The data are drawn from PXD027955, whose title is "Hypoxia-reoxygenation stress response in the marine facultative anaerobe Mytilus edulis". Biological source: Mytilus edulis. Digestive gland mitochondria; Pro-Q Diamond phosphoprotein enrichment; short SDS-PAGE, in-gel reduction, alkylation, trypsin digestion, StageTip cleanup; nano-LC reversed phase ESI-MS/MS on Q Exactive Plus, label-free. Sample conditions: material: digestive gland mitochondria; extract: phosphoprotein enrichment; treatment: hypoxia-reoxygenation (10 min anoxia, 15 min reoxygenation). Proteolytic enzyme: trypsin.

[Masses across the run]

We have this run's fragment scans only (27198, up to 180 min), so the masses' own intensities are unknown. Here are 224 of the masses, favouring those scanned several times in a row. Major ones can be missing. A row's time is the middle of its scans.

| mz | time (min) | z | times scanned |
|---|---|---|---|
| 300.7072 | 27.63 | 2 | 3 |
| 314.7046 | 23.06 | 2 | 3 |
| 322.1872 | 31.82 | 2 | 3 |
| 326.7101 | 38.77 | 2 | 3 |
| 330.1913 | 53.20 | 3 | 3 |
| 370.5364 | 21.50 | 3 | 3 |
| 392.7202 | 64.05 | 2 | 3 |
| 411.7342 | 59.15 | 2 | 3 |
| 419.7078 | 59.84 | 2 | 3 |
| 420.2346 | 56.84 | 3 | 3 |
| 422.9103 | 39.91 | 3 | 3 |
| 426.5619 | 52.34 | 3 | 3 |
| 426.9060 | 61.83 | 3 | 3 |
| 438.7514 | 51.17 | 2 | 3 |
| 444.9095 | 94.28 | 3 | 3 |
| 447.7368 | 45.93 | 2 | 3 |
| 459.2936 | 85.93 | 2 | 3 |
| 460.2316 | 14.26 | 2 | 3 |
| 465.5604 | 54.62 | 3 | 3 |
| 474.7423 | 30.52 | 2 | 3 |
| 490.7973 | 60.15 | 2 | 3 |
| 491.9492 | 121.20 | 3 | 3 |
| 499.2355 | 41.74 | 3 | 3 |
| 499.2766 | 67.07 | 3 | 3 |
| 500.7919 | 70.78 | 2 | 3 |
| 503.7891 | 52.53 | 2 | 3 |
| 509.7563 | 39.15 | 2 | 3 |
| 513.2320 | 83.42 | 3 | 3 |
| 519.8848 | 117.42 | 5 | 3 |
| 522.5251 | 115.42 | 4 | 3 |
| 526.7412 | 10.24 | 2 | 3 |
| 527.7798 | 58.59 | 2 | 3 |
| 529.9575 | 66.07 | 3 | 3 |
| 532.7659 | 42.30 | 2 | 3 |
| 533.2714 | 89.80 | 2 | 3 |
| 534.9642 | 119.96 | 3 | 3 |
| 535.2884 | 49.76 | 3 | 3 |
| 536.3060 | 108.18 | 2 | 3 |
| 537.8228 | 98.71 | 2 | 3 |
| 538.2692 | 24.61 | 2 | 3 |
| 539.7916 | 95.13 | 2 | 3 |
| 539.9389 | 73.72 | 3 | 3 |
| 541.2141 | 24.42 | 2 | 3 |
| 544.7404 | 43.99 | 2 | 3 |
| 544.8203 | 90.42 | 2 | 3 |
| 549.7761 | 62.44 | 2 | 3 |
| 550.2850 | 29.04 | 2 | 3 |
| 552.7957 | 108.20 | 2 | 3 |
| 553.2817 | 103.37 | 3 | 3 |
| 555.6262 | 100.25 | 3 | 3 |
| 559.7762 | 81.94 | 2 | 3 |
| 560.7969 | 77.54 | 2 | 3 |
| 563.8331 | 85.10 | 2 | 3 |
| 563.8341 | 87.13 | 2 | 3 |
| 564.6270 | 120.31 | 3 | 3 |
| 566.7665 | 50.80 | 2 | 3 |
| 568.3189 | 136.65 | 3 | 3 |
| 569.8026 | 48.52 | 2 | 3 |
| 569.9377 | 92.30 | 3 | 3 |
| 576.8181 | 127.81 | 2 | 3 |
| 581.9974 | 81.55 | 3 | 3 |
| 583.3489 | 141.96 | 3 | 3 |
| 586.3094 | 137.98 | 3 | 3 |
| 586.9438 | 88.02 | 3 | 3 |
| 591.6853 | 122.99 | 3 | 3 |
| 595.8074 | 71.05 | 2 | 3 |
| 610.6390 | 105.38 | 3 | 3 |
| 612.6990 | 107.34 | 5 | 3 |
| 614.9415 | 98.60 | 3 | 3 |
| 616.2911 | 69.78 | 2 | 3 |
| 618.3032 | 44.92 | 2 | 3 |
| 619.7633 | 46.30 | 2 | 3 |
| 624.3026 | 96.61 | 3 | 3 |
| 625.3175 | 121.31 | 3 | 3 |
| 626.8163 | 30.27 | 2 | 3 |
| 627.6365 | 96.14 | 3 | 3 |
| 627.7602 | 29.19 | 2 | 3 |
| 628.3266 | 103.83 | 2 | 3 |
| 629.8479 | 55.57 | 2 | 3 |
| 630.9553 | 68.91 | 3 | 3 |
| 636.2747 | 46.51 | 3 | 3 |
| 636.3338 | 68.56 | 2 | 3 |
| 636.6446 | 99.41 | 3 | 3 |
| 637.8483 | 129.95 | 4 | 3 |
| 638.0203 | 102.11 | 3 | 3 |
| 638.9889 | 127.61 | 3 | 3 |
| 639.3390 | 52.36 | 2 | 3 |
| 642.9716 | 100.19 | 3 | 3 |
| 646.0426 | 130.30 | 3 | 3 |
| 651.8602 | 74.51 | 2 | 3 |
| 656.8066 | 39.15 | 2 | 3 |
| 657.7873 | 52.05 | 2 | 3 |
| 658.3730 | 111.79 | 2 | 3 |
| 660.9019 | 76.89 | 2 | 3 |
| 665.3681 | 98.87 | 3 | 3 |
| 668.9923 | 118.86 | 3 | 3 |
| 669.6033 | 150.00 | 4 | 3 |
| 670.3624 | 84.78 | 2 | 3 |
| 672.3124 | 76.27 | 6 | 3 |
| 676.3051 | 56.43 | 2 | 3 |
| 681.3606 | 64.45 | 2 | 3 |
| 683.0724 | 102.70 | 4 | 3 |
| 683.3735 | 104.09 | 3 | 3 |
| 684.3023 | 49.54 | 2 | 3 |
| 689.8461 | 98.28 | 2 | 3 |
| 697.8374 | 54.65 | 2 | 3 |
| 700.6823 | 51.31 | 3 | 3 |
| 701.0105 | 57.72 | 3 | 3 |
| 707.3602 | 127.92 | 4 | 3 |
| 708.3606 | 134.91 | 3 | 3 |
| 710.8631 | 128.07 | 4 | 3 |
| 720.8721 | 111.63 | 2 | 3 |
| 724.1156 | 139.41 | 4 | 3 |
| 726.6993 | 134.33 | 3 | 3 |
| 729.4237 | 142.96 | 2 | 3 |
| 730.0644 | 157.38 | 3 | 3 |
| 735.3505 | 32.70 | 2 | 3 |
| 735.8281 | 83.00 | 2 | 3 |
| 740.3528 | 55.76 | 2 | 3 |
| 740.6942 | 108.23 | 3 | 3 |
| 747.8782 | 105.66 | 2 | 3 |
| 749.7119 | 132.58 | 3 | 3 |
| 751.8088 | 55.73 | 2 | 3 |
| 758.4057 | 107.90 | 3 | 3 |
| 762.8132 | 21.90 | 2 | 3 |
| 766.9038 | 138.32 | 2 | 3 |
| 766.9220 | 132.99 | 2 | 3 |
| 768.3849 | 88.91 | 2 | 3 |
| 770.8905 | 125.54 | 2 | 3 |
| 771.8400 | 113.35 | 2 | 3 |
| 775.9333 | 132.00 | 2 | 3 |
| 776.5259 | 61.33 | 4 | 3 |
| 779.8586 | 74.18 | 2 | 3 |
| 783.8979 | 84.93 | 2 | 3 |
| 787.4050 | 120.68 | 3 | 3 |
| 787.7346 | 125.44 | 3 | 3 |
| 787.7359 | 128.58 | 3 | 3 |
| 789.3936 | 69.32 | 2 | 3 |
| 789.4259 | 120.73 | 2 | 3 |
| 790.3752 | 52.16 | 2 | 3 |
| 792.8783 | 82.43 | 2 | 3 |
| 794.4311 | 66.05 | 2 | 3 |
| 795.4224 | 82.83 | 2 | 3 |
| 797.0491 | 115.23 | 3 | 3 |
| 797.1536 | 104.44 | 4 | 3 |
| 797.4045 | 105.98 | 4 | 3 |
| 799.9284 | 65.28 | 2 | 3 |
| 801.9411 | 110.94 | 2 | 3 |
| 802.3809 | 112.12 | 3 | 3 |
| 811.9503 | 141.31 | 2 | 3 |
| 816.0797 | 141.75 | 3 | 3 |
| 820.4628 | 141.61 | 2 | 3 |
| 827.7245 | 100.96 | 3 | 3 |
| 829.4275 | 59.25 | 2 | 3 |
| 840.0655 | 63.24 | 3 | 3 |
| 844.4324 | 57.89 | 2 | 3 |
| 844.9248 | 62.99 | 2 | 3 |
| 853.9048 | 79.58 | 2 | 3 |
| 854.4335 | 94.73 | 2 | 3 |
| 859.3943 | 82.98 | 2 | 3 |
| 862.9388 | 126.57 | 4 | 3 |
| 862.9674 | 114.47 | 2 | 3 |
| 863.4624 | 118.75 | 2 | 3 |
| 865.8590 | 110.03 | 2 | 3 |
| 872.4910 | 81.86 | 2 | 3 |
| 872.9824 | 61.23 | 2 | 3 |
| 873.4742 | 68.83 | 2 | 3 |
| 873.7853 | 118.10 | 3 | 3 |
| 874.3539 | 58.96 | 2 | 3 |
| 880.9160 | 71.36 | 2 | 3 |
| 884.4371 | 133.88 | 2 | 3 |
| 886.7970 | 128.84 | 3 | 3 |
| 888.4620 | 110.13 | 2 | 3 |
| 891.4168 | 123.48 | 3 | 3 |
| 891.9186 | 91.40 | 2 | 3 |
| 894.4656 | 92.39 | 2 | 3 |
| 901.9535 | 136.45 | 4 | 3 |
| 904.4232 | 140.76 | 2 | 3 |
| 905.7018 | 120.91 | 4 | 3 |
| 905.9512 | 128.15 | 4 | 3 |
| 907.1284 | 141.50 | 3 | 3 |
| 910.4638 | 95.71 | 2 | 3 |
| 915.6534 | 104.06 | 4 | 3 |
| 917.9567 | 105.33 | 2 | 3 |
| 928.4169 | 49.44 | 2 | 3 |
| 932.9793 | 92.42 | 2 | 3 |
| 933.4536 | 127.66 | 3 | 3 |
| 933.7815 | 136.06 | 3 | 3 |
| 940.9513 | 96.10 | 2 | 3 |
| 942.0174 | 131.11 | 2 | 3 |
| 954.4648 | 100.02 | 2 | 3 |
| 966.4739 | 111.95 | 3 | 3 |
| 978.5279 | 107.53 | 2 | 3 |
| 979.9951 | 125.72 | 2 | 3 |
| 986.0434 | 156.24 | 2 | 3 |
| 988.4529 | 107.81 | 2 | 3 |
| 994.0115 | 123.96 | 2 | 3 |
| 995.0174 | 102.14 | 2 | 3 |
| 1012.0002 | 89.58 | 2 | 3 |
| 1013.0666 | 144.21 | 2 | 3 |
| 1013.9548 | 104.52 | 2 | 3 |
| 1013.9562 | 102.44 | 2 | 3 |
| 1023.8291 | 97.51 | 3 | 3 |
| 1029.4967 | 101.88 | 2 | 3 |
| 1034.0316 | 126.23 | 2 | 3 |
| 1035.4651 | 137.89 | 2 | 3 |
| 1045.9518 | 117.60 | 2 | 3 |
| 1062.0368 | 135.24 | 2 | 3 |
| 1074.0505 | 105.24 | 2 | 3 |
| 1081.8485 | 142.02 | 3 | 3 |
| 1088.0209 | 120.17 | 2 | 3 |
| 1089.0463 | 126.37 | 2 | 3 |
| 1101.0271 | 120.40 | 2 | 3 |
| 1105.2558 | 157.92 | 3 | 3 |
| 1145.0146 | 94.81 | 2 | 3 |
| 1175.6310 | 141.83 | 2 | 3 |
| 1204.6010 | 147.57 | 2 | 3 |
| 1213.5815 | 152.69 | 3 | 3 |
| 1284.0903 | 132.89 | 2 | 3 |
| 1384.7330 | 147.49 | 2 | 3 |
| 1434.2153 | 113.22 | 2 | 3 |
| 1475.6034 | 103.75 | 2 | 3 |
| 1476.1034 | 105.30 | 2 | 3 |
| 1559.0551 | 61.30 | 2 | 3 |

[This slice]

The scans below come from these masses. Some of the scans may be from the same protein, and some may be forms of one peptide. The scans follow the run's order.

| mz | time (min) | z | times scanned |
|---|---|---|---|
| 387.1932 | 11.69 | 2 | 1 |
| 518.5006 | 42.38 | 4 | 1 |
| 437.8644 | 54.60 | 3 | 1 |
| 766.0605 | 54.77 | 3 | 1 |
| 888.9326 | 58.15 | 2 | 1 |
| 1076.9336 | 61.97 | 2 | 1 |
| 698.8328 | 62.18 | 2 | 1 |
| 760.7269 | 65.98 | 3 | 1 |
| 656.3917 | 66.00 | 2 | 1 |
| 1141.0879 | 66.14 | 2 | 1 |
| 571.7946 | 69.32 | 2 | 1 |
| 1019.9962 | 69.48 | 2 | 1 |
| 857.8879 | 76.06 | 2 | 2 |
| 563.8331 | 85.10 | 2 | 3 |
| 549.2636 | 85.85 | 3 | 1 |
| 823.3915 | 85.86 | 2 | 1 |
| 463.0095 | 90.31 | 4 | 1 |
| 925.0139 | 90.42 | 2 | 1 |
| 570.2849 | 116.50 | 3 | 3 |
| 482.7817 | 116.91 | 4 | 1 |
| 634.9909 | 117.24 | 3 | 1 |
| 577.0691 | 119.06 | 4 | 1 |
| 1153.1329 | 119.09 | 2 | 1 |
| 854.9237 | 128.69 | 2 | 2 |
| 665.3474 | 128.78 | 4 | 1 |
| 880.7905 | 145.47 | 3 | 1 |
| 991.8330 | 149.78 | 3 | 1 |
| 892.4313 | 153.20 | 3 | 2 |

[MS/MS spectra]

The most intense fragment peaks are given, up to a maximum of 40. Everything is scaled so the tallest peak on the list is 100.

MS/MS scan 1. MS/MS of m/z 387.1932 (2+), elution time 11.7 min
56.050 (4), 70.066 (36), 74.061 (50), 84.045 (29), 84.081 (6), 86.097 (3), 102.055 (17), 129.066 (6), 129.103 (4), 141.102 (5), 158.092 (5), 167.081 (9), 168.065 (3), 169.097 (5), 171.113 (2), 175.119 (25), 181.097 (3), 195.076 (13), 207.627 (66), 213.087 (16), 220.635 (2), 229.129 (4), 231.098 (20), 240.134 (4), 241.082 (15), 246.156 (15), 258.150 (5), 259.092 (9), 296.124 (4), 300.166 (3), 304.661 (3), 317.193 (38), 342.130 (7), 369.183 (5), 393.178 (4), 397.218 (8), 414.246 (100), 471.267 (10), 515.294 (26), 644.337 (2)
Best hit: EETPAAR
Certainty: 99%
Matched peaks: 414.246 (y4); 207.627 (y4^2); 74.061 (imm(T)); 317.193 (y3); 70.066 (imm(P)); 84.045 (imm(E-H2O)); 515.294 (y5); 175.119 (y1); 231.098 (a2); 102.055 (a1); 241.082 (b2-H2O); 246.156 (y2); 259.092 (b2); 397.218 (y4-NH3); 342.130 (b3-H2O); 169.097 (internal-PA); 141.102 (internal-PA-CO); 258.150 (y5^2); 158.092 (y1-NH3); 229.129 (y2-NH3); 240.134 (internal-PAA); 300.166 (y3-NH3); 644.337 (y6)

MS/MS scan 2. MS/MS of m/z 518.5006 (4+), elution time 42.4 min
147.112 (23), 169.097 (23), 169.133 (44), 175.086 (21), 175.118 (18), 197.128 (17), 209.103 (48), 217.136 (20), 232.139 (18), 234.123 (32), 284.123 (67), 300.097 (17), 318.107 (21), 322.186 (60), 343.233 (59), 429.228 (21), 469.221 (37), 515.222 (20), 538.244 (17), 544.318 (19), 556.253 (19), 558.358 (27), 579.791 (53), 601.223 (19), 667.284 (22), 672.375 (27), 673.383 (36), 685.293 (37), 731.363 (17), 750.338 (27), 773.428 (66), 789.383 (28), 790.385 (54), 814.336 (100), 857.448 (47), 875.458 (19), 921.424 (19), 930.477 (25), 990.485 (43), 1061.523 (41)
Best hit: AHLM(ox)SEEVPADW(ox)DSKPVK
Certainty: 90%
Matched peaks: 814.336 (b7); 284.123 (internal-PAD); 322.186 (b3); 343.233 (y3); 579.791 (y10^2); 209.103 (b2); 857.448 (y7-H2O); 169.133 (internal-VP-CO); 990.485 (y8); 1061.523 (y9); 469.221 (b4); 685.293 (b6); 673.383 (y6); 558.358 (y5); 750.338 (b7-CH4SO); 169.097 (internal-PA); 147.112 (y1); 667.284 (b6-H2O); 429.228 (y7-H2O^2); 318.107 (internal-DW(ox)); 556.253 (b5); 875.458 (y7); 601.223 (internal-PADW(ox)D); 538.244 (b5-H2O); 197.128 (internal-VP)

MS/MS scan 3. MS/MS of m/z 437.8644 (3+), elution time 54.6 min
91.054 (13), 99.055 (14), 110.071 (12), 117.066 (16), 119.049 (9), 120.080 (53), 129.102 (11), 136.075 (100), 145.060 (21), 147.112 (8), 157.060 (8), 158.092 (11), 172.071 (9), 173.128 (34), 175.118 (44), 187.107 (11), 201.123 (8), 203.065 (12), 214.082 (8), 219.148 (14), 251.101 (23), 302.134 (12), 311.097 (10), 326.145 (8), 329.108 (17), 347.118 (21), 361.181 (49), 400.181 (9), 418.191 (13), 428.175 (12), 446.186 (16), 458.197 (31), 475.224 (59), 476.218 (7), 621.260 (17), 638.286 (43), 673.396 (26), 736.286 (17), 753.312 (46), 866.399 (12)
Best hit: GSSDVIDYNGER
Certainty: 99%
Matched peaks: 136.075 (imm(Y)); 475.224 (y4); 361.181 (y3); 753.312 (y6); 175.118 (y1); 638.286 (y5); 458.197 (y4-NH3); 347.118 (b4); 145.060 (b2); 736.286 (y6-NH3); 329.108 (b4-H2O); 621.260 (y5-NH3); 446.186 (b5); 117.066 (a2); 418.191 (a5); 428.175 (b5-H2O); 203.065 (internal-SD); 866.399 (y7); 302.134 (internal-SDV); 158.092 (y1-NH3); 172.071 (internal-NG); 214.082 (b3-H2O)

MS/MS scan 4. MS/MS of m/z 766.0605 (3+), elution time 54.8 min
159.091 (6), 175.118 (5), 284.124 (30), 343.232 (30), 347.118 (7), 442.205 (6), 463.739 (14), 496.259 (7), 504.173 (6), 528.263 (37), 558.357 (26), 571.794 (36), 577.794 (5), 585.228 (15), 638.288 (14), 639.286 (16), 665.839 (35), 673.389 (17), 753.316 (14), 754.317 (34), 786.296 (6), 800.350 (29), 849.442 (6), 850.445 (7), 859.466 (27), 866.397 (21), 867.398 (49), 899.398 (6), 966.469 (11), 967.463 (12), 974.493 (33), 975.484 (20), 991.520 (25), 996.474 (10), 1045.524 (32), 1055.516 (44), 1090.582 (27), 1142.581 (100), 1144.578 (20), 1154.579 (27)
Relative to scan 2, the neutral mass is about 225.19 Da heavier. The peaks in common include scan 2's y3, y5 and y6.
Best hit: LKAHLM(ox)SEEVPADWDSKPVK
Certainty: 99%
Matched peaks: 1142.581 (y10); 867.398 (y15^2); 1055.516 (b9); 528.263 (b9^2); 571.794 (y10^2); 974.493 (y8); 1045.524 (y9); 284.124 (internal-PAD); 343.232 (y3); 1090.582 (b10-CH4SO); 1154.579 (b10); 859.466 (y7); 558.357 (y5); 991.520 (b9-CH4SO); 673.389 (y6); 585.228 (internal-PADWD); 463.739 (b8^2); 159.091 (imm(W)); 504.173 (internal-DWDS); 577.794 (b10^2)

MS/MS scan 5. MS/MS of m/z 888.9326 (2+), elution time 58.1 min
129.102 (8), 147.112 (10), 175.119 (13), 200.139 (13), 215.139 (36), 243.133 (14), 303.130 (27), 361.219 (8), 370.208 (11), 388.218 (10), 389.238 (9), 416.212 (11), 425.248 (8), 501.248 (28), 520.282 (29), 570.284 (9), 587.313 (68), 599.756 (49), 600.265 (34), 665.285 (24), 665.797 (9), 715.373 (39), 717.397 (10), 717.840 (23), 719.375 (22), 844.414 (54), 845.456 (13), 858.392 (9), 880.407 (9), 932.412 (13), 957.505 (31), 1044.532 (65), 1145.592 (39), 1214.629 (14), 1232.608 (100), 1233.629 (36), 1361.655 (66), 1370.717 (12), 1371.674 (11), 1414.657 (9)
Best hit: TSNIESTSIEQPESVR
Certainty: 99%
Matched peaks: 1232.608 (y11); 587.313 (y5); 1361.655 (y12); 1044.532 (y9); 844.414 (y7); 715.373 (y6); 215.139 (internal-IE-CO); 957.505 (y8); 303.130 (b3); 243.133 (internal-IE); 175.119 (y1); 416.212 (b4); 388.218 (a4); 570.284 (y5-NH3); 361.219 (y3)

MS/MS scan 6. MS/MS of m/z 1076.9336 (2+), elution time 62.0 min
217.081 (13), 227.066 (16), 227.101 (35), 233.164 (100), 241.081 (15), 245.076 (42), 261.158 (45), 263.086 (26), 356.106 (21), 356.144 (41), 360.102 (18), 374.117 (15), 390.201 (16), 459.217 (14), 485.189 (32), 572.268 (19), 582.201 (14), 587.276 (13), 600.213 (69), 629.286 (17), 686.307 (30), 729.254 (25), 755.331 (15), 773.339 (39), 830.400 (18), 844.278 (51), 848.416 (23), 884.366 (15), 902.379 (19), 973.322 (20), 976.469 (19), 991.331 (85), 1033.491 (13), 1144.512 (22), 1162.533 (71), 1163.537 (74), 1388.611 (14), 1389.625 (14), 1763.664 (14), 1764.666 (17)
Best hit: FLESGGKEGAGEPEEEDEDE
Certainty: 90%
Matched peaks: 233.164 (a2); 991.331 (y8); 1163.537 (b12 13C); 1162.533 (b12); 600.213 (internal-PEEED); 261.158 (b2); 245.076 (y2-H2O); 356.144 (internal-EPE); 227.101 (internal-EP); 686.307 (b14-NH3^2); 263.086 (y2); 729.254 (internal-PEEEDE); 848.416 (b8); 1144.512 (b12-H2O); 973.322 (y8-H2O); 976.469 (b10); 360.102 (internal-DED); 830.400 (b8-H2O); 1764.666 (y17 13C); 390.201 (b3); 374.117 (y3-H2O); 459.217 (b4-H2O); 1763.664 (y17); 217.081 (internal-ES); 1033.491 (b11)

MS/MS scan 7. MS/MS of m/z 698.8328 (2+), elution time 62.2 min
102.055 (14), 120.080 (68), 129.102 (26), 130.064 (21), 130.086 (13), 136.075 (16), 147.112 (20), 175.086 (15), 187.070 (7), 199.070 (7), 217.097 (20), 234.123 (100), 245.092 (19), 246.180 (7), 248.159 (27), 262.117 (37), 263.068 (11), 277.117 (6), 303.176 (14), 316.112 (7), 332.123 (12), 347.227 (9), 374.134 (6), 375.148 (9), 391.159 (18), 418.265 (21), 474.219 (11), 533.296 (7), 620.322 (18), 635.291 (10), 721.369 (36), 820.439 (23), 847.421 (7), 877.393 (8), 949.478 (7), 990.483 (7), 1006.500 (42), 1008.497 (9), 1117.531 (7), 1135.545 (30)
Best hit: NFEGEVTSDAVTK
Certainty: 99%
Matched peaks: 234.123 (a2); 120.080 (imm(F)); 1006.500 (y10); 262.117 (b2); 721.369 (y7); 1135.545 (y11); 248.159 (y2); 129.102 (y1-H2O); 820.439 (y8); 418.265 (y4); 147.112 (y1); 245.092 (b2-NH3); 391.159 (b3); 620.322 (y6); 102.055 (imm(E)); 130.086 (y1-NH3); 347.227 (y3); 375.148 (internal-TSDA); 949.478 (y9); 1117.531 (y11-H2O); 187.070 (internal-EG); 316.112 (internal-EGE); 374.134 (b3-NH3); 277.117 (internal-FE)

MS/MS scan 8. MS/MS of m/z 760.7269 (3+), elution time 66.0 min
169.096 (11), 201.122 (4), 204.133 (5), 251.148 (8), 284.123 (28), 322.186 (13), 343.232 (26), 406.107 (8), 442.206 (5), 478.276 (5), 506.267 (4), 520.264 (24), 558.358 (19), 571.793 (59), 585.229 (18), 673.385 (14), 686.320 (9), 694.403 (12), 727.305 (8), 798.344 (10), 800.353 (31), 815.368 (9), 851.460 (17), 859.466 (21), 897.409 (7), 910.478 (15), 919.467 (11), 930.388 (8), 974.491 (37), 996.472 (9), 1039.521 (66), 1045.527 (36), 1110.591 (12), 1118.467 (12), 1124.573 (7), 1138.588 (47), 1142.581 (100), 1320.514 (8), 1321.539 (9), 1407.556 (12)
Relative to scan 4, the neutral mass is about 16.00 Da lighter. Recurring here: scan 4's y3, y5, y6, y7, y8, y9, y10 and y10^2. Shifted by that mass, divided by the ion's charge: that scan's b9 to 1039.521, b9^2 to 520.264, b10 to 1138.588.
Best hit: LKAHLMSEEVPADWDSKPVK
Certainty: 99%
Matched peaks: 1142.581 (y10); 1039.521 (b9); 571.793 (y10^2); 1138.588 (b10); 974.491 (y8); 1045.527 (y9); 284.123 (internal-PAD); 343.232 (y3); 520.264 (b9^2); 859.466 (y7); 558.358 (y5); 585.229 (internal-PADWD); 910.478 (b8); 673.385 (y6); 322.186 (internal-AHL); 1110.591 (a10); 694.403 (b6); 169.096 (internal-PA); 251.148 (internal-HL); 1124.573 (y10-H2O)

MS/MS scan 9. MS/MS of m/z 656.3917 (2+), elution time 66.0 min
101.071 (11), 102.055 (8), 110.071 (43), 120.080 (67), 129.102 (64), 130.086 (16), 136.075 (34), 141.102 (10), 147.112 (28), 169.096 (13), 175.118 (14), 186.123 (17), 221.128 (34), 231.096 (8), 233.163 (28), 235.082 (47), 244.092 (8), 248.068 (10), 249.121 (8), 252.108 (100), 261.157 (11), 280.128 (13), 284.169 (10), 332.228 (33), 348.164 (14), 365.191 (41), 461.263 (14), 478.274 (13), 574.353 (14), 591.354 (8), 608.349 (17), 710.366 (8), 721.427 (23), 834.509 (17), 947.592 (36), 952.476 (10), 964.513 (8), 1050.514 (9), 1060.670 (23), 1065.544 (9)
Best hit: NHILLFLEK(cam)K
Certainty: 75%
Matched peaks: 252.108 (b2); 120.080 (imm(F)); 129.102 (y1-H2O); 235.082 (b2-NH3); 110.071 (imm(H)); 365.191 (b3); 947.592 (y7); 332.228 (y2); 147.112 (y1); 233.163 (internal-LF-CO); 721.427 (y5); 1060.670 (y8); 834.509 (y6); 130.086 (y1-NH3); 461.263 (y3); 348.164 (b3-NH3); 574.353 (y4); 478.274 (b4); 261.157 (internal-LF); 591.354 (b5); 102.055 (imm(E))

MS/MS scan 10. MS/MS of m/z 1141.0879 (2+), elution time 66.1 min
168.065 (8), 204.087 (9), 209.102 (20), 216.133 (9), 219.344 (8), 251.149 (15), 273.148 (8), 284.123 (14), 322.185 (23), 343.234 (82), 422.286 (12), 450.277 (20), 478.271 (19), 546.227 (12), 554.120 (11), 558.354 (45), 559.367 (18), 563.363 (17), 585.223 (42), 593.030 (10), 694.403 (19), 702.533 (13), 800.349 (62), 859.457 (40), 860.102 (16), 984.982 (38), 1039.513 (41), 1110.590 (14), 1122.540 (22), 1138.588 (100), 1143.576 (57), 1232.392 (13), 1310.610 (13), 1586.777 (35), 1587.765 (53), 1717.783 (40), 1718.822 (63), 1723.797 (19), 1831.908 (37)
Best hit: LKAHLMSEEVPADWDSKPVK picked at isotope +1
Certainty: 90%
Matched peaks: 1138.588 (b10); 343.234 (y3); 558.354 (y5); 585.223 (internal-PADWD); 1039.513 (b9); 1717.783 (y15); 859.457 (y7); 1586.777 (y14); 322.185 (internal-AHL); 209.102 (internal-AH); 450.277 (b4); 694.403 (b6); 563.363 (b5); 251.149 (internal-HL); 1110.590 (a10); 284.123 (internal-PAD); 422.286 (a4); 216.133 (internal-SK)

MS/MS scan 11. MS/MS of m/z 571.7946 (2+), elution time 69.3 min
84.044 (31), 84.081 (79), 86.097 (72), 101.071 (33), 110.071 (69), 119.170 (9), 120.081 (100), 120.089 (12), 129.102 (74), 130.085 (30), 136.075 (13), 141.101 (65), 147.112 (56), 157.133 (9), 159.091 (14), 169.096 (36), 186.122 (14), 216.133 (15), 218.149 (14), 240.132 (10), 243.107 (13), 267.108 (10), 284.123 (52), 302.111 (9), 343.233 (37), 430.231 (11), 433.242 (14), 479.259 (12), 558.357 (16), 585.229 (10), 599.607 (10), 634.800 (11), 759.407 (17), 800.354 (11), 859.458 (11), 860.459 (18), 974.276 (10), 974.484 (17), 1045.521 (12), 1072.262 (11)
Relative to scan 8, this peptide measures about 1137.58 Da lighter. Recurring here: that scan's y3, y5, y7, y8 and y9.
Best hit: PADWDSKPVK
Certainty: 99%
Matched peaks: 84.081 (imm(K-NH3)); 129.102 (y1-H2O); 141.101 (a2); 147.112 (y1); 284.123 (b3); 343.233 (y3); 169.096 (b2); 130.085 (y1-NH3); 974.484 (y8); 558.357 (y5); 159.091 (imm(W)); 1045.521 (y9); 859.458 (y7); 430.231 (y7^2); 800.354 (b7); 585.229 (b5)

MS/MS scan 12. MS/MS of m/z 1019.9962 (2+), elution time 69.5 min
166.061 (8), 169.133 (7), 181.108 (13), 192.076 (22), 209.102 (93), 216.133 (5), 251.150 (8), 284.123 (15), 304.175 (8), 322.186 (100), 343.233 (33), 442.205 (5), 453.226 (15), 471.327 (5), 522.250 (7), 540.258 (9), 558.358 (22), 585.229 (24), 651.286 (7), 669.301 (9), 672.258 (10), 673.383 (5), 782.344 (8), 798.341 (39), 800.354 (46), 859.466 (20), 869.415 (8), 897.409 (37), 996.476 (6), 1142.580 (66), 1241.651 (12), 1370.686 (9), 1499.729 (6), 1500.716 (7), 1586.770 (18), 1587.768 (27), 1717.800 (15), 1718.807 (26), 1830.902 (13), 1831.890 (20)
Relative to scan 2, the neutral mass is about 32.00 Da lighter. Shared peaks include that scan's b2, b3, y3, y5 and y6.
Best hit: AHLMSEEVPADWDSKPVK
Certainty: 99%
Matched peaks: 322.186 (b3); 209.102 (b2); 1142.580 (y10); 798.341 (b7); 897.409 (b8); 343.233 (y3); 1587.768 (y14 13C); 1718.807 (y15 13C); 585.229 (internal-PADWD); 558.358 (y5); 859.466 (y7); 1586.770 (y14); 453.226 (b4); 1717.800 (y15); 284.123 (internal-PAD); 1830.902 (y16); 181.108 (a2); 1241.651 (y11); 672.258 (internal-PADWDS); 669.301 (b6); 1370.686 (y12); 540.258 (b5); 869.415 (a8); 251.150 (internal-HL); 304.175 (b3-H2O); 651.286 (b6-H2O); 522.250 (b5-H2O); 1499.729 (y13); 216.133 (internal-SK); 673.383 (y6); 471.327 (y4)

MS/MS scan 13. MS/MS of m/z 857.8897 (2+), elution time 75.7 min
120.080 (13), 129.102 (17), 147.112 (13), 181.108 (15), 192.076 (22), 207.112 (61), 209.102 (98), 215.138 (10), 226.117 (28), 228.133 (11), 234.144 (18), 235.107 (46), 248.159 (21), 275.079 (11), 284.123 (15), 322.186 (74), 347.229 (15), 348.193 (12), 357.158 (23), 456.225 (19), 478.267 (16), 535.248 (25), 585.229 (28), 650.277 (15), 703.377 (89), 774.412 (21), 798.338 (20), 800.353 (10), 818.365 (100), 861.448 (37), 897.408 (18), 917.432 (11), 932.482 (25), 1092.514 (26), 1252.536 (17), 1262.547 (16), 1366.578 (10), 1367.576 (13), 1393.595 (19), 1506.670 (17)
Relative to scan 12, the neutral mass is about 324.21 Da lighter. Shared peaks include that scan's b2, b3, b7 and b8. Moved by the same mass: that scan's y4 to 147.112 (y1 here), y5 to 234.144 (y2 here), y7 to 535.248 (y4 here), y10 to 818.365 (y7 here), y11 to 917.432 (y8 here).
Best hit: AHLMSEEVPADWDSK
Certainty: 99%
Matched peaks: 818.365 (y7); 209.102 (b2); 322.186 (b3); 585.229 (internal-PADWD); 535.248 (y4); 798.338 (b7); 1393.595 (y12); 234.144 (y2); 897.408 (b8); 1506.670 (y13); 129.102 (y1-H2O); 1262.547 (y11); 650.277 (y5); 284.123 (internal-PAD); 181.108 (a2); 147.112 (y1); 917.432 (y8); 800.353 (y7-H2O)

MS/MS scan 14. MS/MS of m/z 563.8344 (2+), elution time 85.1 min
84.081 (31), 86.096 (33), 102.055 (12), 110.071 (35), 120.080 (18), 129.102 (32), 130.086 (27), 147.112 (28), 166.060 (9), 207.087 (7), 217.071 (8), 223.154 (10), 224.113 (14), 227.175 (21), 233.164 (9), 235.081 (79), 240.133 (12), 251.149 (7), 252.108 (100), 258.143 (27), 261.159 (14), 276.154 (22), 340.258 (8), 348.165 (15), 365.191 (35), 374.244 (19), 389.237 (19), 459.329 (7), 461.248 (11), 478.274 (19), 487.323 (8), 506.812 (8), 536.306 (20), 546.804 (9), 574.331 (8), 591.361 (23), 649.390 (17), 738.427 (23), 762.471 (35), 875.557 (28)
Best hit: NHILLFLEK
Certainty: 99%
Matched peaks: 252.108 (b2); 235.081 (b2-NH3); 365.191 (b3); 110.071 (imm(H)); 762.471 (y6); 86.096 (imm(L/I)); 129.102 (y1-H2O); 84.081 (imm(K-NH3)); 147.112 (y1); 875.557 (y7); 258.143 (y2-H2O); 130.086 (y1-NH3); 591.361 (b5); 738.427 (b6); 276.154 (y2); 227.175 (internal-IL); 536.306 (y4); 389.237 (y3); 478.274 (b4); 374.244 (internal-LLF); 120.080 (imm(F)); 649.390 (y5); 348.165 (b3-NH3); 224.113 (a2); 261.159 (internal-LF); 102.055 (imm(E)); 461.248 (b4-NH3); 223.154 (internal-HI-CO); 233.164 (internal-LF-CO); 487.323 (internal-ILLF); 574.331 (b5-NH3); 506.812 (y8^2); 340.258 (internal-ILL); 251.149 (internal-HI)

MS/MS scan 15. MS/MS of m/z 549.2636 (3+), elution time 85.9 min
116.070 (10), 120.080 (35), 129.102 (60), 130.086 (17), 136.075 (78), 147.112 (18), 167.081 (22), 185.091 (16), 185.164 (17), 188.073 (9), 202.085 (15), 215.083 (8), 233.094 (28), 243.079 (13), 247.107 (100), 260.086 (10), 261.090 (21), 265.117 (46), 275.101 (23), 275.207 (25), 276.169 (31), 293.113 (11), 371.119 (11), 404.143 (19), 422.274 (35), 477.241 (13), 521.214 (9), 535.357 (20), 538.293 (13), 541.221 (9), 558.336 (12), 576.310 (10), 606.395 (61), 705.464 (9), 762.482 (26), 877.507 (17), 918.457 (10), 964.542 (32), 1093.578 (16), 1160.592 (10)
Best hit: EYEMESDGVALFKK
Certainty: 99%
Matched peaks: 136.075 (imm(Y)); 606.395 (y5); 129.102 (y1-H2O); 265.117 (a2); 120.080 (imm(F)); 422.274 (y3); 964.542 (y9); 276.169 (internal-FK); 233.094 (internal-EM-CO); 762.482 (y7); 275.207 (y2); 275.101 (b2-H2O); 261.090 (internal-EM); 535.357 (y4); 404.143 (b3-H2O); 147.112 (y1); 877.507 (y8); 130.086 (y1-NH3); 1093.578 (y10); 538.293 (y10-H2O^2); 243.079 (internal-EM-H2O); 293.113 (b2); 260.086 (internal-SDG); 705.464 (y6)

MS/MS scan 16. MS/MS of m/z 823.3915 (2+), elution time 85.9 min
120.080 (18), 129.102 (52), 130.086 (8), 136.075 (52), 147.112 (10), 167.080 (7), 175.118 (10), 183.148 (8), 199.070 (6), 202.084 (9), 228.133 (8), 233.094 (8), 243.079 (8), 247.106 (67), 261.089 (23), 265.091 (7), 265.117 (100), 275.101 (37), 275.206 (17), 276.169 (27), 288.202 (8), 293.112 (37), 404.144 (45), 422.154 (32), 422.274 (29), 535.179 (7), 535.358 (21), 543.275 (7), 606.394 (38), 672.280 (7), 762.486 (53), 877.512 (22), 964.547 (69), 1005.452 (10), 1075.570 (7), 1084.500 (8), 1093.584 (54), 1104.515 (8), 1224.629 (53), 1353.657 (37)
The same neutral mass as scan 15, in a different charge state and at about the same time. The peaks in common include that scan's y2, y3, y4, y5, y7, y8, y9 and y10.
Best hit: EYEMESDGVALFKK
Certainty: 99%
Matched peaks: 265.117 (a2); 964.547 (y9); 1093.584 (y10); 762.486 (y7); 1224.629 (y11); 129.102 (y1-H2O); 136.075 (imm(Y)); 404.144 (b3-H2O); 606.394 (y5); 275.101 (b2-H2O); 1353.657 (y12); 293.112 (b2); 422.154 (b3); 422.274 (y3); 276.169 (internal-FK); 261.089 (internal-EM); 877.512 (y8); 535.358 (y4); 120.080 (imm(F)); 275.206 (y2); 147.112 (y1); 228.133 (internal-GVA); 243.079 (internal-EM-H2O); 130.086 (y1-NH3); 233.094 (internal-EM-CO); 535.179 (b4-H2O); 1075.570 (y10-H2O)

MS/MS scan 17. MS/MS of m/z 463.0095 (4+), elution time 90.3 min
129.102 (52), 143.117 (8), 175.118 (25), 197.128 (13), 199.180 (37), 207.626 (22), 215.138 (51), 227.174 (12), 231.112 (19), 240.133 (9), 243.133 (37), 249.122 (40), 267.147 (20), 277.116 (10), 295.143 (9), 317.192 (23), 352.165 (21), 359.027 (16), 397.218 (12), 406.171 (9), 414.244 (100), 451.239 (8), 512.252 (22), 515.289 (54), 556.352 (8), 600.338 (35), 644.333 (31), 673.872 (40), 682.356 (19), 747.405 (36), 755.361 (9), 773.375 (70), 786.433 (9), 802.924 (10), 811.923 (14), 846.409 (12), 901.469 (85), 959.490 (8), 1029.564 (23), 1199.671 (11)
Relative to scan 1, this peptide measures about 1075.64 Da heavier. Recurring here: that scan's y1, y3, y4, y4^2, y5 and y6.
Best hit: ILEFFGLKKEETPAAR
Certainty: 99%
Matched peaks: 414.244 (y4); 901.469 (y8); 773.375 (y7); 515.289 (y5); 215.138 (internal-LE-CO); 249.122 (internal-EF-CO); 673.872 (y12^2); 199.180 (a2); 243.133 (internal-LE); 747.405 (y13^2); 600.338 (y11^2); 644.333 (y6); 175.118 (y1); 317.192 (y3); 1029.564 (y9); 207.626 (y4^2); 352.165 (internal-FFG); 267.147 (internal-FF-CO); 811.923 (y14^2); 227.174 (b2); 397.218 (y4-NH3); 1199.671 (y11); 277.116 (internal-EF); 802.924 (y14-H2O^2); 295.143 (internal-FF); 240.133 (internal-PAA); 755.361 (y7-H2O); 451.239 (y8^2)

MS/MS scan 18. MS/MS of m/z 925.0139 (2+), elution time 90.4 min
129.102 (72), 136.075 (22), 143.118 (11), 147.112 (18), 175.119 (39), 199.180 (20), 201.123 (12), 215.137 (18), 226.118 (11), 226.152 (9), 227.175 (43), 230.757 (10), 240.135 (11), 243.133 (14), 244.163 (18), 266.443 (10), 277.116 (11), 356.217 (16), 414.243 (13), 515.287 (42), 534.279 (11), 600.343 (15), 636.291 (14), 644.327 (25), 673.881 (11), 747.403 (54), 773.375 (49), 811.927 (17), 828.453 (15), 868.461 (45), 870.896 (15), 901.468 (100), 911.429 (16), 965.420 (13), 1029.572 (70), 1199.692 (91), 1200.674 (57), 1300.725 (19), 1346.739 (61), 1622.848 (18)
The same neutral mass as scan 17, in a different charge state and at about the same time. The peaks in common include that scan's y7, y8, y9, y11, y11^2, y12^2, y13^2 and y14^2.
Best hit: ILEFFGLKKEETPAAR
Certainty: 99%
Matched peaks: 901.468 (y8); 1199.692 (y11); 1029.572 (y9); 1346.739 (y12); 747.403 (y13^2); 773.375 (y7); 868.461 (y15^2); 227.175 (b2); 515.287 (y5); 175.119 (y1); 644.327 (y6); 199.180 (a2); 1622.848 (y14); 215.137 (internal-LE-CO); 811.927 (y14^2); 356.217 (b3); 600.343 (y11^2); 243.133 (internal-LE); 414.243 (y4); 240.135 (internal-PAA); 673.881 (y12^2); 277.116 (internal-EF)

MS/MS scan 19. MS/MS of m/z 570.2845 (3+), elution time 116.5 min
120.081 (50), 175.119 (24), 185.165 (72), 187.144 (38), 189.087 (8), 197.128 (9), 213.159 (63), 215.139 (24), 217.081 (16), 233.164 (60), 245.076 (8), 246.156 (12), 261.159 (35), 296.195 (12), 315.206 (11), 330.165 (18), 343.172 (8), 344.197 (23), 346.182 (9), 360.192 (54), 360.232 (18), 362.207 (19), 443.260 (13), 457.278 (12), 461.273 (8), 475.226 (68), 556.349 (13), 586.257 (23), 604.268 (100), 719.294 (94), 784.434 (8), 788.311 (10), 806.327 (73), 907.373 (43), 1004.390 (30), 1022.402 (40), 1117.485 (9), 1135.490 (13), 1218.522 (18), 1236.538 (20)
Best hit: VLFITLDTSDEDNAR
Certainty: 99%
Matched peaks: 604.268 (y5); 719.294 (y6); 806.327 (y7); 185.165 (a2); 475.226 (y4); 213.159 (b2); 233.164 (internal-LF-CO); 120.081 (imm(F)); 907.373 (y8); 1022.402 (y9); 187.144 (internal-IT-CO); 261.159 (internal-LF); 1004.390 (y9-H2O); 175.119 (y1); 215.139 (internal-IT); 586.257 (y5-H2O); 344.197 (internal-FIT-H2O); 1236.538 (y11); 362.207 (internal-FIT); 360.232 (b3); 330.165 (internal-TLD); 1218.522 (y11-H2O); 217.081 (internal-DT); 1135.490 (y10); 556.349 (b5-H2O); 246.156 (y2); 788.311 (y7-H2O); 1117.485 (y10-H2O); 197.128 (internal-IT-H2O); 189.087 (internal-TS); 245.076 (internal-DE); 343.172 (y3-NH3)

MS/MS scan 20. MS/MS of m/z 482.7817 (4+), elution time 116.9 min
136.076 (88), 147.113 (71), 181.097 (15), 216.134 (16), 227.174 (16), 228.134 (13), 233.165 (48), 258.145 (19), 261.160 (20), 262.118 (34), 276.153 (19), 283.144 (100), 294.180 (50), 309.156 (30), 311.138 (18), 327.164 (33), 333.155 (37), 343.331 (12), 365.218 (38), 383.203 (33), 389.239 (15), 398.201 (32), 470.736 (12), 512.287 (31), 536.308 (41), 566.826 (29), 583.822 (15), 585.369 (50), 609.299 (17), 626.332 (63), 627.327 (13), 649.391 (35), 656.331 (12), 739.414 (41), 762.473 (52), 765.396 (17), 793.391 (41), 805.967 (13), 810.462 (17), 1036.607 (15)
Best hit: IFGGEIK(cam)NHILLFLEK
Certainty: 50%
Alternatives: IFGGEIKNH(cam)ILLFLEK 15%
Same sequence; the site is what is uncertain.
Matched peaks (top candidate): 147.113 (y1); 762.473 (y6); 233.165 (a2); 536.308 (y4); 649.391 (y5); 262.118 (internal-FGG); 261.160 (b2); 276.153 (y2); 258.145 (y2-H2O); 389.239 (y3); 583.822 (b10^2); 805.967 (y13^2)

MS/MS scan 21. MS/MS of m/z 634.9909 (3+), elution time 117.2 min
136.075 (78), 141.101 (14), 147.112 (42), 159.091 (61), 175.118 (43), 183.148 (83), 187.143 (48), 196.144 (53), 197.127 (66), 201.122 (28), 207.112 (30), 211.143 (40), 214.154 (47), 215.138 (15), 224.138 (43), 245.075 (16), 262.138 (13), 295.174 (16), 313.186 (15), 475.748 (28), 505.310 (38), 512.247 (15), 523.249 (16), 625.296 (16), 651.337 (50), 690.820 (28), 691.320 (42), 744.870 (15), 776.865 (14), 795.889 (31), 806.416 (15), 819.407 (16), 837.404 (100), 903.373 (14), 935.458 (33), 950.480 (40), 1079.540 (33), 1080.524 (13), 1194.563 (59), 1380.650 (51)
Best hit: QLAPIWDELGEKFNDK
Certainty: 99%
Matched peaks: 837.404 (y7); 183.148 (internal-PI-CO); 159.091 (imm(W)); 1194.563 (y10); 1380.650 (y11); 651.337 (y5); 214.154 (a2); 224.138 (b2-H2O); 691.320 (y11^2 13C); 147.112 (y1); 950.480 (y8); 211.143 (internal-PI); 505.310 (b5-H2O); 1079.540 (y9); 935.458 (b8-H2O); 795.889 (y13^2); 475.748 (y8^2); 690.820 (y11^2); 523.249 (y4); 245.075 (internal-DE); 295.174 (b3-H2O); 313.186 (b3); 806.416 (b7-H2O); 512.247 (internal-PIWD); 262.138 (y2)

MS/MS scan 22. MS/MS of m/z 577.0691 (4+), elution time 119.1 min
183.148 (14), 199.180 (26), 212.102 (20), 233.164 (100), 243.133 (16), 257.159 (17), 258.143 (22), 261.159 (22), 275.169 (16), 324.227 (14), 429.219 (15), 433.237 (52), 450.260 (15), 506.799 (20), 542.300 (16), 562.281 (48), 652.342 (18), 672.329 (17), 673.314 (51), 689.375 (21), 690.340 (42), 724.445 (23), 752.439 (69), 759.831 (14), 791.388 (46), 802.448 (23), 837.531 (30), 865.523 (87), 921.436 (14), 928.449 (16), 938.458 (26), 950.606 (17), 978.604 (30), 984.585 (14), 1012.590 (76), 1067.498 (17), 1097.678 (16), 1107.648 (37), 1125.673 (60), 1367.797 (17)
Best hit: FISANRLPLIIEFTQESAQK
Certainty: 99%
Matched peaks: 233.164 (a2); 1012.590 (b9); 1125.673 (b10); 433.237 (y4); 673.314 (y6-NH3); 562.281 (y5); 791.388 (y7); 690.340 (y6); 938.458 (y8); 802.448 (b7); 261.159 (b2); 258.143 (y2-NH3); 689.375 (b6); 506.799 (b9^2); 1367.797 (b12); 672.329 (y6-H2O); 1067.498 (y9); 257.159 (y2-H2O); 275.169 (y2); 243.133 (internal-IE); 1097.678 (a10); 429.219 (internal-SANR); 450.260 (b8^2); 921.436 (y8-NH3); 324.227 (internal-LPL)

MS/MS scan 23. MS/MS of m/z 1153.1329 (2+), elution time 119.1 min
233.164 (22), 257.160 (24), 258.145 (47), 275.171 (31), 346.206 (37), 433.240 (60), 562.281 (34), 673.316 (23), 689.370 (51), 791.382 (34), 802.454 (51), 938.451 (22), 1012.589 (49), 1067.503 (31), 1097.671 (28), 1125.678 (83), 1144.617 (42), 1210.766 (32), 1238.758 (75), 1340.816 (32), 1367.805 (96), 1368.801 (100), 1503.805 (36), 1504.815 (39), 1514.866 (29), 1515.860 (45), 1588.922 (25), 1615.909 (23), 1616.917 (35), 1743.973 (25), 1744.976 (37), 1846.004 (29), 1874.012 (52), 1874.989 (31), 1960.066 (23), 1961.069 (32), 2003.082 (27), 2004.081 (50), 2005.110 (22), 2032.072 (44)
Same neutral mass as scan 22, at another charge and at about the same time. Shared peaks include scan 22's b10, b12, y2, y4, y5, y7, y8 and y9.
Best hit: FISANRLPLIIEFTQESAQK
Certainty: 99%
Matched peaks: 1368.801 (b12 13C); 1367.805 (b12); 1125.678 (b10); 1238.758 (b11); 433.240 (y4); 802.454 (b7); 689.370 (b6); 1012.589 (b9); 258.145 (y2-NH3); 1515.860 (b13 13C); 1144.617 (p-NH3^2); 1504.815 (y13 13C); 346.206 (y3); 1744.976 (b15 13C); 1503.805 (y13); 1616.917 (b14 13C); 791.382 (y7); 562.281 (y5); 1961.069 (b17 13C); 1210.766 (a11); 275.171 (y2); 1067.503 (y9); 1514.866 (b13); 1743.973 (b15); 257.160 (y2-H2O); 1960.066 (b17); 1615.909 (b14); 673.316 (y6-NH3); 938.451 (y8); 233.164 (a2)

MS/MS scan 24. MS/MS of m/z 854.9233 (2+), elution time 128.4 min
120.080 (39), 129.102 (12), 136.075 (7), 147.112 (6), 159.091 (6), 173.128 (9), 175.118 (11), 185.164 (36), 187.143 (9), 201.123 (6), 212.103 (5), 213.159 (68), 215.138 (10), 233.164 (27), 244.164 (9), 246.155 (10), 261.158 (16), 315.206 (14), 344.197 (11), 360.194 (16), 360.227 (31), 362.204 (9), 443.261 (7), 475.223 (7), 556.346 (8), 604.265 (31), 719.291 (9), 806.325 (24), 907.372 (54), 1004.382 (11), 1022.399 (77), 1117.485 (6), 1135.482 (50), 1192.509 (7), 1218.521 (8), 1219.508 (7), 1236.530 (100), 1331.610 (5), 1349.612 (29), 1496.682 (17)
The same neutral mass as scan 19, in a different charge state, but 12 min later. Shared peaks include that scan's y4, y5, y6, y7, y8, y9, y10 and y11.
Best hit: VLFITLDTSDEDNAR
Certainty: 99%
Matched peaks: 1236.530 (y11); 1022.399 (y9); 213.159 (b2); 907.372 (y8); 1135.482 (y10); 120.080 (imm(F)); 185.164 (a2); 604.265 (y5); 360.227 (b3); 1349.612 (y12); 233.164 (internal-LF-CO); 806.325 (y7); 1496.682 (y13); 261.158 (internal-LF); 360.194 (y3); 344.197 (internal-FIT-H2O); 175.118 (y1); 1004.382 (y9-H2O); 246.155 (y2); 215.138 (internal-IT); 719.291 (y6); 362.204 (internal-FIT); 187.143 (internal-IT-CO); 556.346 (b5-H2O); 1218.521 (y11-H2O); 475.223 (y4); 1219.508 (y11-NH3); 1331.610 (y12-H2O)

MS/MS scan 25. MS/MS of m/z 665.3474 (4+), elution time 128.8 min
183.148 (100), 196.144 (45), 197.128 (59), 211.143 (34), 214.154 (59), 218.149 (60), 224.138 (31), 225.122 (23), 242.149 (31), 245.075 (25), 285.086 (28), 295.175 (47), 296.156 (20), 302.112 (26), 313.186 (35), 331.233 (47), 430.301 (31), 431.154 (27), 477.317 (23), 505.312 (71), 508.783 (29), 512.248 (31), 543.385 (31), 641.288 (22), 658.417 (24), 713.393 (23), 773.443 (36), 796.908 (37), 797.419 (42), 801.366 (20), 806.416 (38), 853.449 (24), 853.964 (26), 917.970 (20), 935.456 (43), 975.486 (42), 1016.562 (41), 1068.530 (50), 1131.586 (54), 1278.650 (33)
Compared with scan 21, the neutral mass is about 755.41 Da heavier. The peaks in common include scan 21's b3. Shifted by that mass, divided by the ion's charge: scan 21's y4 to 1278.650 (y11 here), y8^2 to 853.449 (y15^2 here), y11^2 to 1068.530 (y18^2 here).
Best hit: QLAPIWDELGEKFN(deam)DKDDIVIAK
Certainty: 99%
Matched peaks: 183.148 (internal-PI-CO); 505.312 (b5-H2O); 218.149 (y2); 214.154 (a2); 1131.586 (y10); 1068.530 (y18^2); 295.175 (b3-H2O); 331.233 (y3); 935.456 (b8-H2O); 975.486 (y17^2); 1016.562 (y9); 806.416 (y21^3); 796.908 (y14^2); 773.443 (y7); 313.186 (b3); 211.143 (internal-PI); 1278.650 (y11); 242.149 (b2); 512.248 (internal-PIWD); 224.138 (b2-H2O); 543.385 (y5); 430.301 (y4); 508.783 (y9^2); 431.154 (internal-WDE); 302.112 (internal-WD); 245.075 (internal-DE); 658.417 (y6); 853.449 (y15^2); 225.122 (b2-NH3); 641.288 (internal-PIWDE); 917.970 (y16^2); 296.156 (b3-NH3)

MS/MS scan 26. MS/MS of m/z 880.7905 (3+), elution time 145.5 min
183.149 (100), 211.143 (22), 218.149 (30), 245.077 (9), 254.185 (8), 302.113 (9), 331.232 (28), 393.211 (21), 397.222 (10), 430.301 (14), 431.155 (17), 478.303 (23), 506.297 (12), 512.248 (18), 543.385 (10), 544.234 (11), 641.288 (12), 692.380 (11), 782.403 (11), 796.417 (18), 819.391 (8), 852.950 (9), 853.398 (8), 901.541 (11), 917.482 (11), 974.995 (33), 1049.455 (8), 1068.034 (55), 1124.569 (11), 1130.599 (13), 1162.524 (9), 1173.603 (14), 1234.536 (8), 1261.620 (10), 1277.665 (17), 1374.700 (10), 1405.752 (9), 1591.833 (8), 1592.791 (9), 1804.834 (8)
Compared with scan 25, the neutral mass is about 18.01 Da lighter. The peaks in common include scan 25's y2, y3, y4 and y5.
Best hit: (pyro)-QLAPIWDELGEKFNDKDDIVIAK
Certainty: 99%
Matched peaks: 183.149 (internal-PI-CO); 1068.034 (y18^2); 974.995 (y17^2); 218.149 (y2); 331.232 (y3); 478.303 (a5); 211.143 (internal-PI); 393.211 (b4); 512.248 (internal-PIWD); 796.417 (y14^2); 1277.665 (y11); 431.155 (internal-WDE); 430.301 (y4); 1130.599 (y10); 506.297 (b5); 641.288 (internal-PIWDE); 782.403 (y20^3); 901.541 (y8); 692.380 (b6); 917.482 (y16^2); 1124.569 (y19^2); 543.385 (y5); 397.222 (internal-PIW); 852.950 (y15^2); 245.077 (internal-DE); 1405.752 (y12); 302.113 (internal-WD); 1591.833 (y14)

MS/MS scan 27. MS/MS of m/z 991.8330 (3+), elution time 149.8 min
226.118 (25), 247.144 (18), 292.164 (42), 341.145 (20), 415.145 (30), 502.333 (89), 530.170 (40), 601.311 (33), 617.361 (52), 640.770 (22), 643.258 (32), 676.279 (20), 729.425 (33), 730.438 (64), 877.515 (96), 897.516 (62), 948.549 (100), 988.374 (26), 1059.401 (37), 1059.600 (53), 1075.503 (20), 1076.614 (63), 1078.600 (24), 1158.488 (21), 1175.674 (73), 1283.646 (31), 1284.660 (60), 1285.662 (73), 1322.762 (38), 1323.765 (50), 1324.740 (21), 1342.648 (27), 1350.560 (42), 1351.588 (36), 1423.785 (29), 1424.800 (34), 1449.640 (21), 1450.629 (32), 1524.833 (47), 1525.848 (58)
Best hit: YKPDSDDLSEEAVTTFVQAFLDGK(cam)LK
Certainty: 35%
Matched peaks: 948.549 (y8); 877.515 (y7); 502.333 (y4); 1175.674 (y10); 730.438 (y6); 1076.614 (y9); 1525.848 (y13 13C); 617.361 (y5); 1323.765 (y11 13C); 1524.833 (y13); 1350.560 (b12); 292.164 (b2); 530.170 (internal-PDSDD); 1322.762 (y11); 1424.800 (y12 13C); 643.258 (internal-PDSDDL); 415.145 (internal-PDSD); 1423.785 (y12); 1449.640 (b13); 247.144 (internal-FV)

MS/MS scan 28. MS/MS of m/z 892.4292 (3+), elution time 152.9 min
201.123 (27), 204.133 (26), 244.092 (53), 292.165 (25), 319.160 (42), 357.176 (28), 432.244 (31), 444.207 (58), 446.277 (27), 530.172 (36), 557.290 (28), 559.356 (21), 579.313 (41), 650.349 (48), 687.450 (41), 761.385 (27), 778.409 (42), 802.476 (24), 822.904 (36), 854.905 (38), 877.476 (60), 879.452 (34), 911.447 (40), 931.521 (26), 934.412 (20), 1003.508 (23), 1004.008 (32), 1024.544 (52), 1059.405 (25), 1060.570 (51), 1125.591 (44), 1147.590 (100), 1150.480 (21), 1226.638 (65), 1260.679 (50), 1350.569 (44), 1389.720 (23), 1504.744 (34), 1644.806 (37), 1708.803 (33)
Best hit: YKPDSDDLSEEAVTTFVQAFLDGK
Certainty: 99%
Matched peaks: 1226.638 (y11); 877.476 (y8); 1024.544 (y9); 650.349 (y6); 1125.591 (y10); 1350.569 (b12); 319.160 (y3); 778.409 (y7); 579.313 (y5); 530.172 (internal-PDSDD); 432.244 (y4); 761.385 (y7-NH3); 204.133 (y2); 292.165 (b2); 1150.480 (b10); 934.412 (b8)

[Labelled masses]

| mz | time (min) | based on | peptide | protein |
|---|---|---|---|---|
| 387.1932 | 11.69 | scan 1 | EETPAAR | Protein disulfide-isomerase (A0A8S3TYR7) |
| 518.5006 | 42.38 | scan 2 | AHLM(ox)SEEVPADW(ox)DSKPVK | Protein disulfide-isomerase (A0A8S3TYR7) |
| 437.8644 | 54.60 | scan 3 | GSSDVIDYNGER | Protein disulfide-isomerase (A0A8S3TYR7) |
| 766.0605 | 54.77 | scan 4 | LKAHLM(ox)SEEVPADWDSKPVK | Protein disulfide-isomerase (A0A8S3TYR7) |
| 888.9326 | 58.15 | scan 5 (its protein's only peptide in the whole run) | TSNIESTSIEQPESVR | Protein phosphatase 1 regulatory subunit 12B (A0A8S3UDT0) (rests on one peptide) |
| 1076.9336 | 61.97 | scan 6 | FLESGGKEGAGEPEEEDEDE | Protein disulfide-isomerase (A0A8S3TYR7) |
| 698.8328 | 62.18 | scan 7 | NFEGEVTSDAVTK | Protein disulfide-isomerase (A0A8S3TYR7) |
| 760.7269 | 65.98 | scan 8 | LKAHLMSEEVPADWDSKPVK | Protein disulfide-isomerase (A0A8S3TYR7) |
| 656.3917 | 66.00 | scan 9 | NHILLFLEK(cam)K (uncertain) | Protein disulfide-isomerase (A0A8S3TYR7), if the peptide is right |
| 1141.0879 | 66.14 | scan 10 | LKAHLMSEEVPADWDSKPVK picked at isotope +1 | Protein disulfide-isomerase (A0A8S3TYR7) |
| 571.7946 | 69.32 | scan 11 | PADWDSKPVK | Protein disulfide-isomerase (A0A8S3TYR7) |
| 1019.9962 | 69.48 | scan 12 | AHLMSEEVPADWDSKPVK | Protein disulfide-isomerase (A0A8S3TYR7) |
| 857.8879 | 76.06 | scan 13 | AHLMSEEVPADWDSK | Protein disulfide-isomerase (A0A8S3TYR7) |
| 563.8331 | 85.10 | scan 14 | NHILLFLEK | Protein disulfide-isomerase (A0A8S3TYR7) |
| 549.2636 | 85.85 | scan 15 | EYEMESDGVALFKK | Protein disulfide-isomerase (A0A8S3TYR7) |
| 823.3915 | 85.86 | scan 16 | EYEMESDGVALFKK | Protein disulfide-isomerase (A0A8S3TYR7) |
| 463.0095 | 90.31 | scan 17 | ILEFFGLKKEETPAAR | Protein disulfide-isomerase (A0A8S3TYR7) |
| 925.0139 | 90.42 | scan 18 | ILEFFGLKKEETPAAR | Protein disulfide-isomerase (A0A8S3TYR7) |
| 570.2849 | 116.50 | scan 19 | VLFITLDTSDEDNAR | Protein disulfide-isomerase (A0A8S3TYR7) |
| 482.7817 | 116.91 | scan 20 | IFGGEIK(cam)NHILLFLEK (only a guess) | Protein disulfide-isomerase (A0A8S3TYR7), if the peptide is right |
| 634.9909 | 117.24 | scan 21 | QLAPIWDELGEKFNDK | Protein disulfide-isomerase (A0A8S3TYR7) |
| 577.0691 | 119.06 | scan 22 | FISANRLPLIIEFTQESAQK | Protein disulfide-isomerase (A0A8S3TYR7) |
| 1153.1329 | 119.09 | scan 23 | FISANRLPLIIEFTQESAQK | Protein disulfide-isomerase (A0A8S3TYR7) |
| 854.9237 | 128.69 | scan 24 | VLFITLDTSDEDNAR | Protein disulfide-isomerase (A0A8S3TYR7) |
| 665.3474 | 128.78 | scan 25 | QLAPIWDELGEKFN(deam)DKDDIVIAK | Protein disulfide-isomerase (A0A8S3TYR7) |
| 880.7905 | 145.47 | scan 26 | (pyro)-QLAPIWDELGEKFNDKDDIVIAK | Protein disulfide-isomerase (A0A8S3TYR7) |
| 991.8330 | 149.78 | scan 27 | YKPDSDDLSEEAVTTFVQAFLDGK(cam)LK (only a guess) | Protein disulfide-isomerase (A0A8S3TYR7), if the peptide is right |
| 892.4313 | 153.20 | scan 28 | YKPDSDDLSEEAVTTFVQAFLDGK | Protein disulfide-isomerase (A0A8S3TYR7) |

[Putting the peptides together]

- Scans 1, 2, 3, 4, 6, 7, 8, 10, 11, 12, 13, 14, 15, 16, 17, 18, 19, 21, 22, 23, 24, 25, 26 and 28: 16 peptides of Protein disulfide-isomerase (MEDL_49254, A0A8S3TYR7). These scans cover residues 191-204, 211-243, 251-259, 282-312, 323-366, 398-420, 445-456 and 464-483 of its 497 residues. Scans 9, 20 and 27 may belong here too.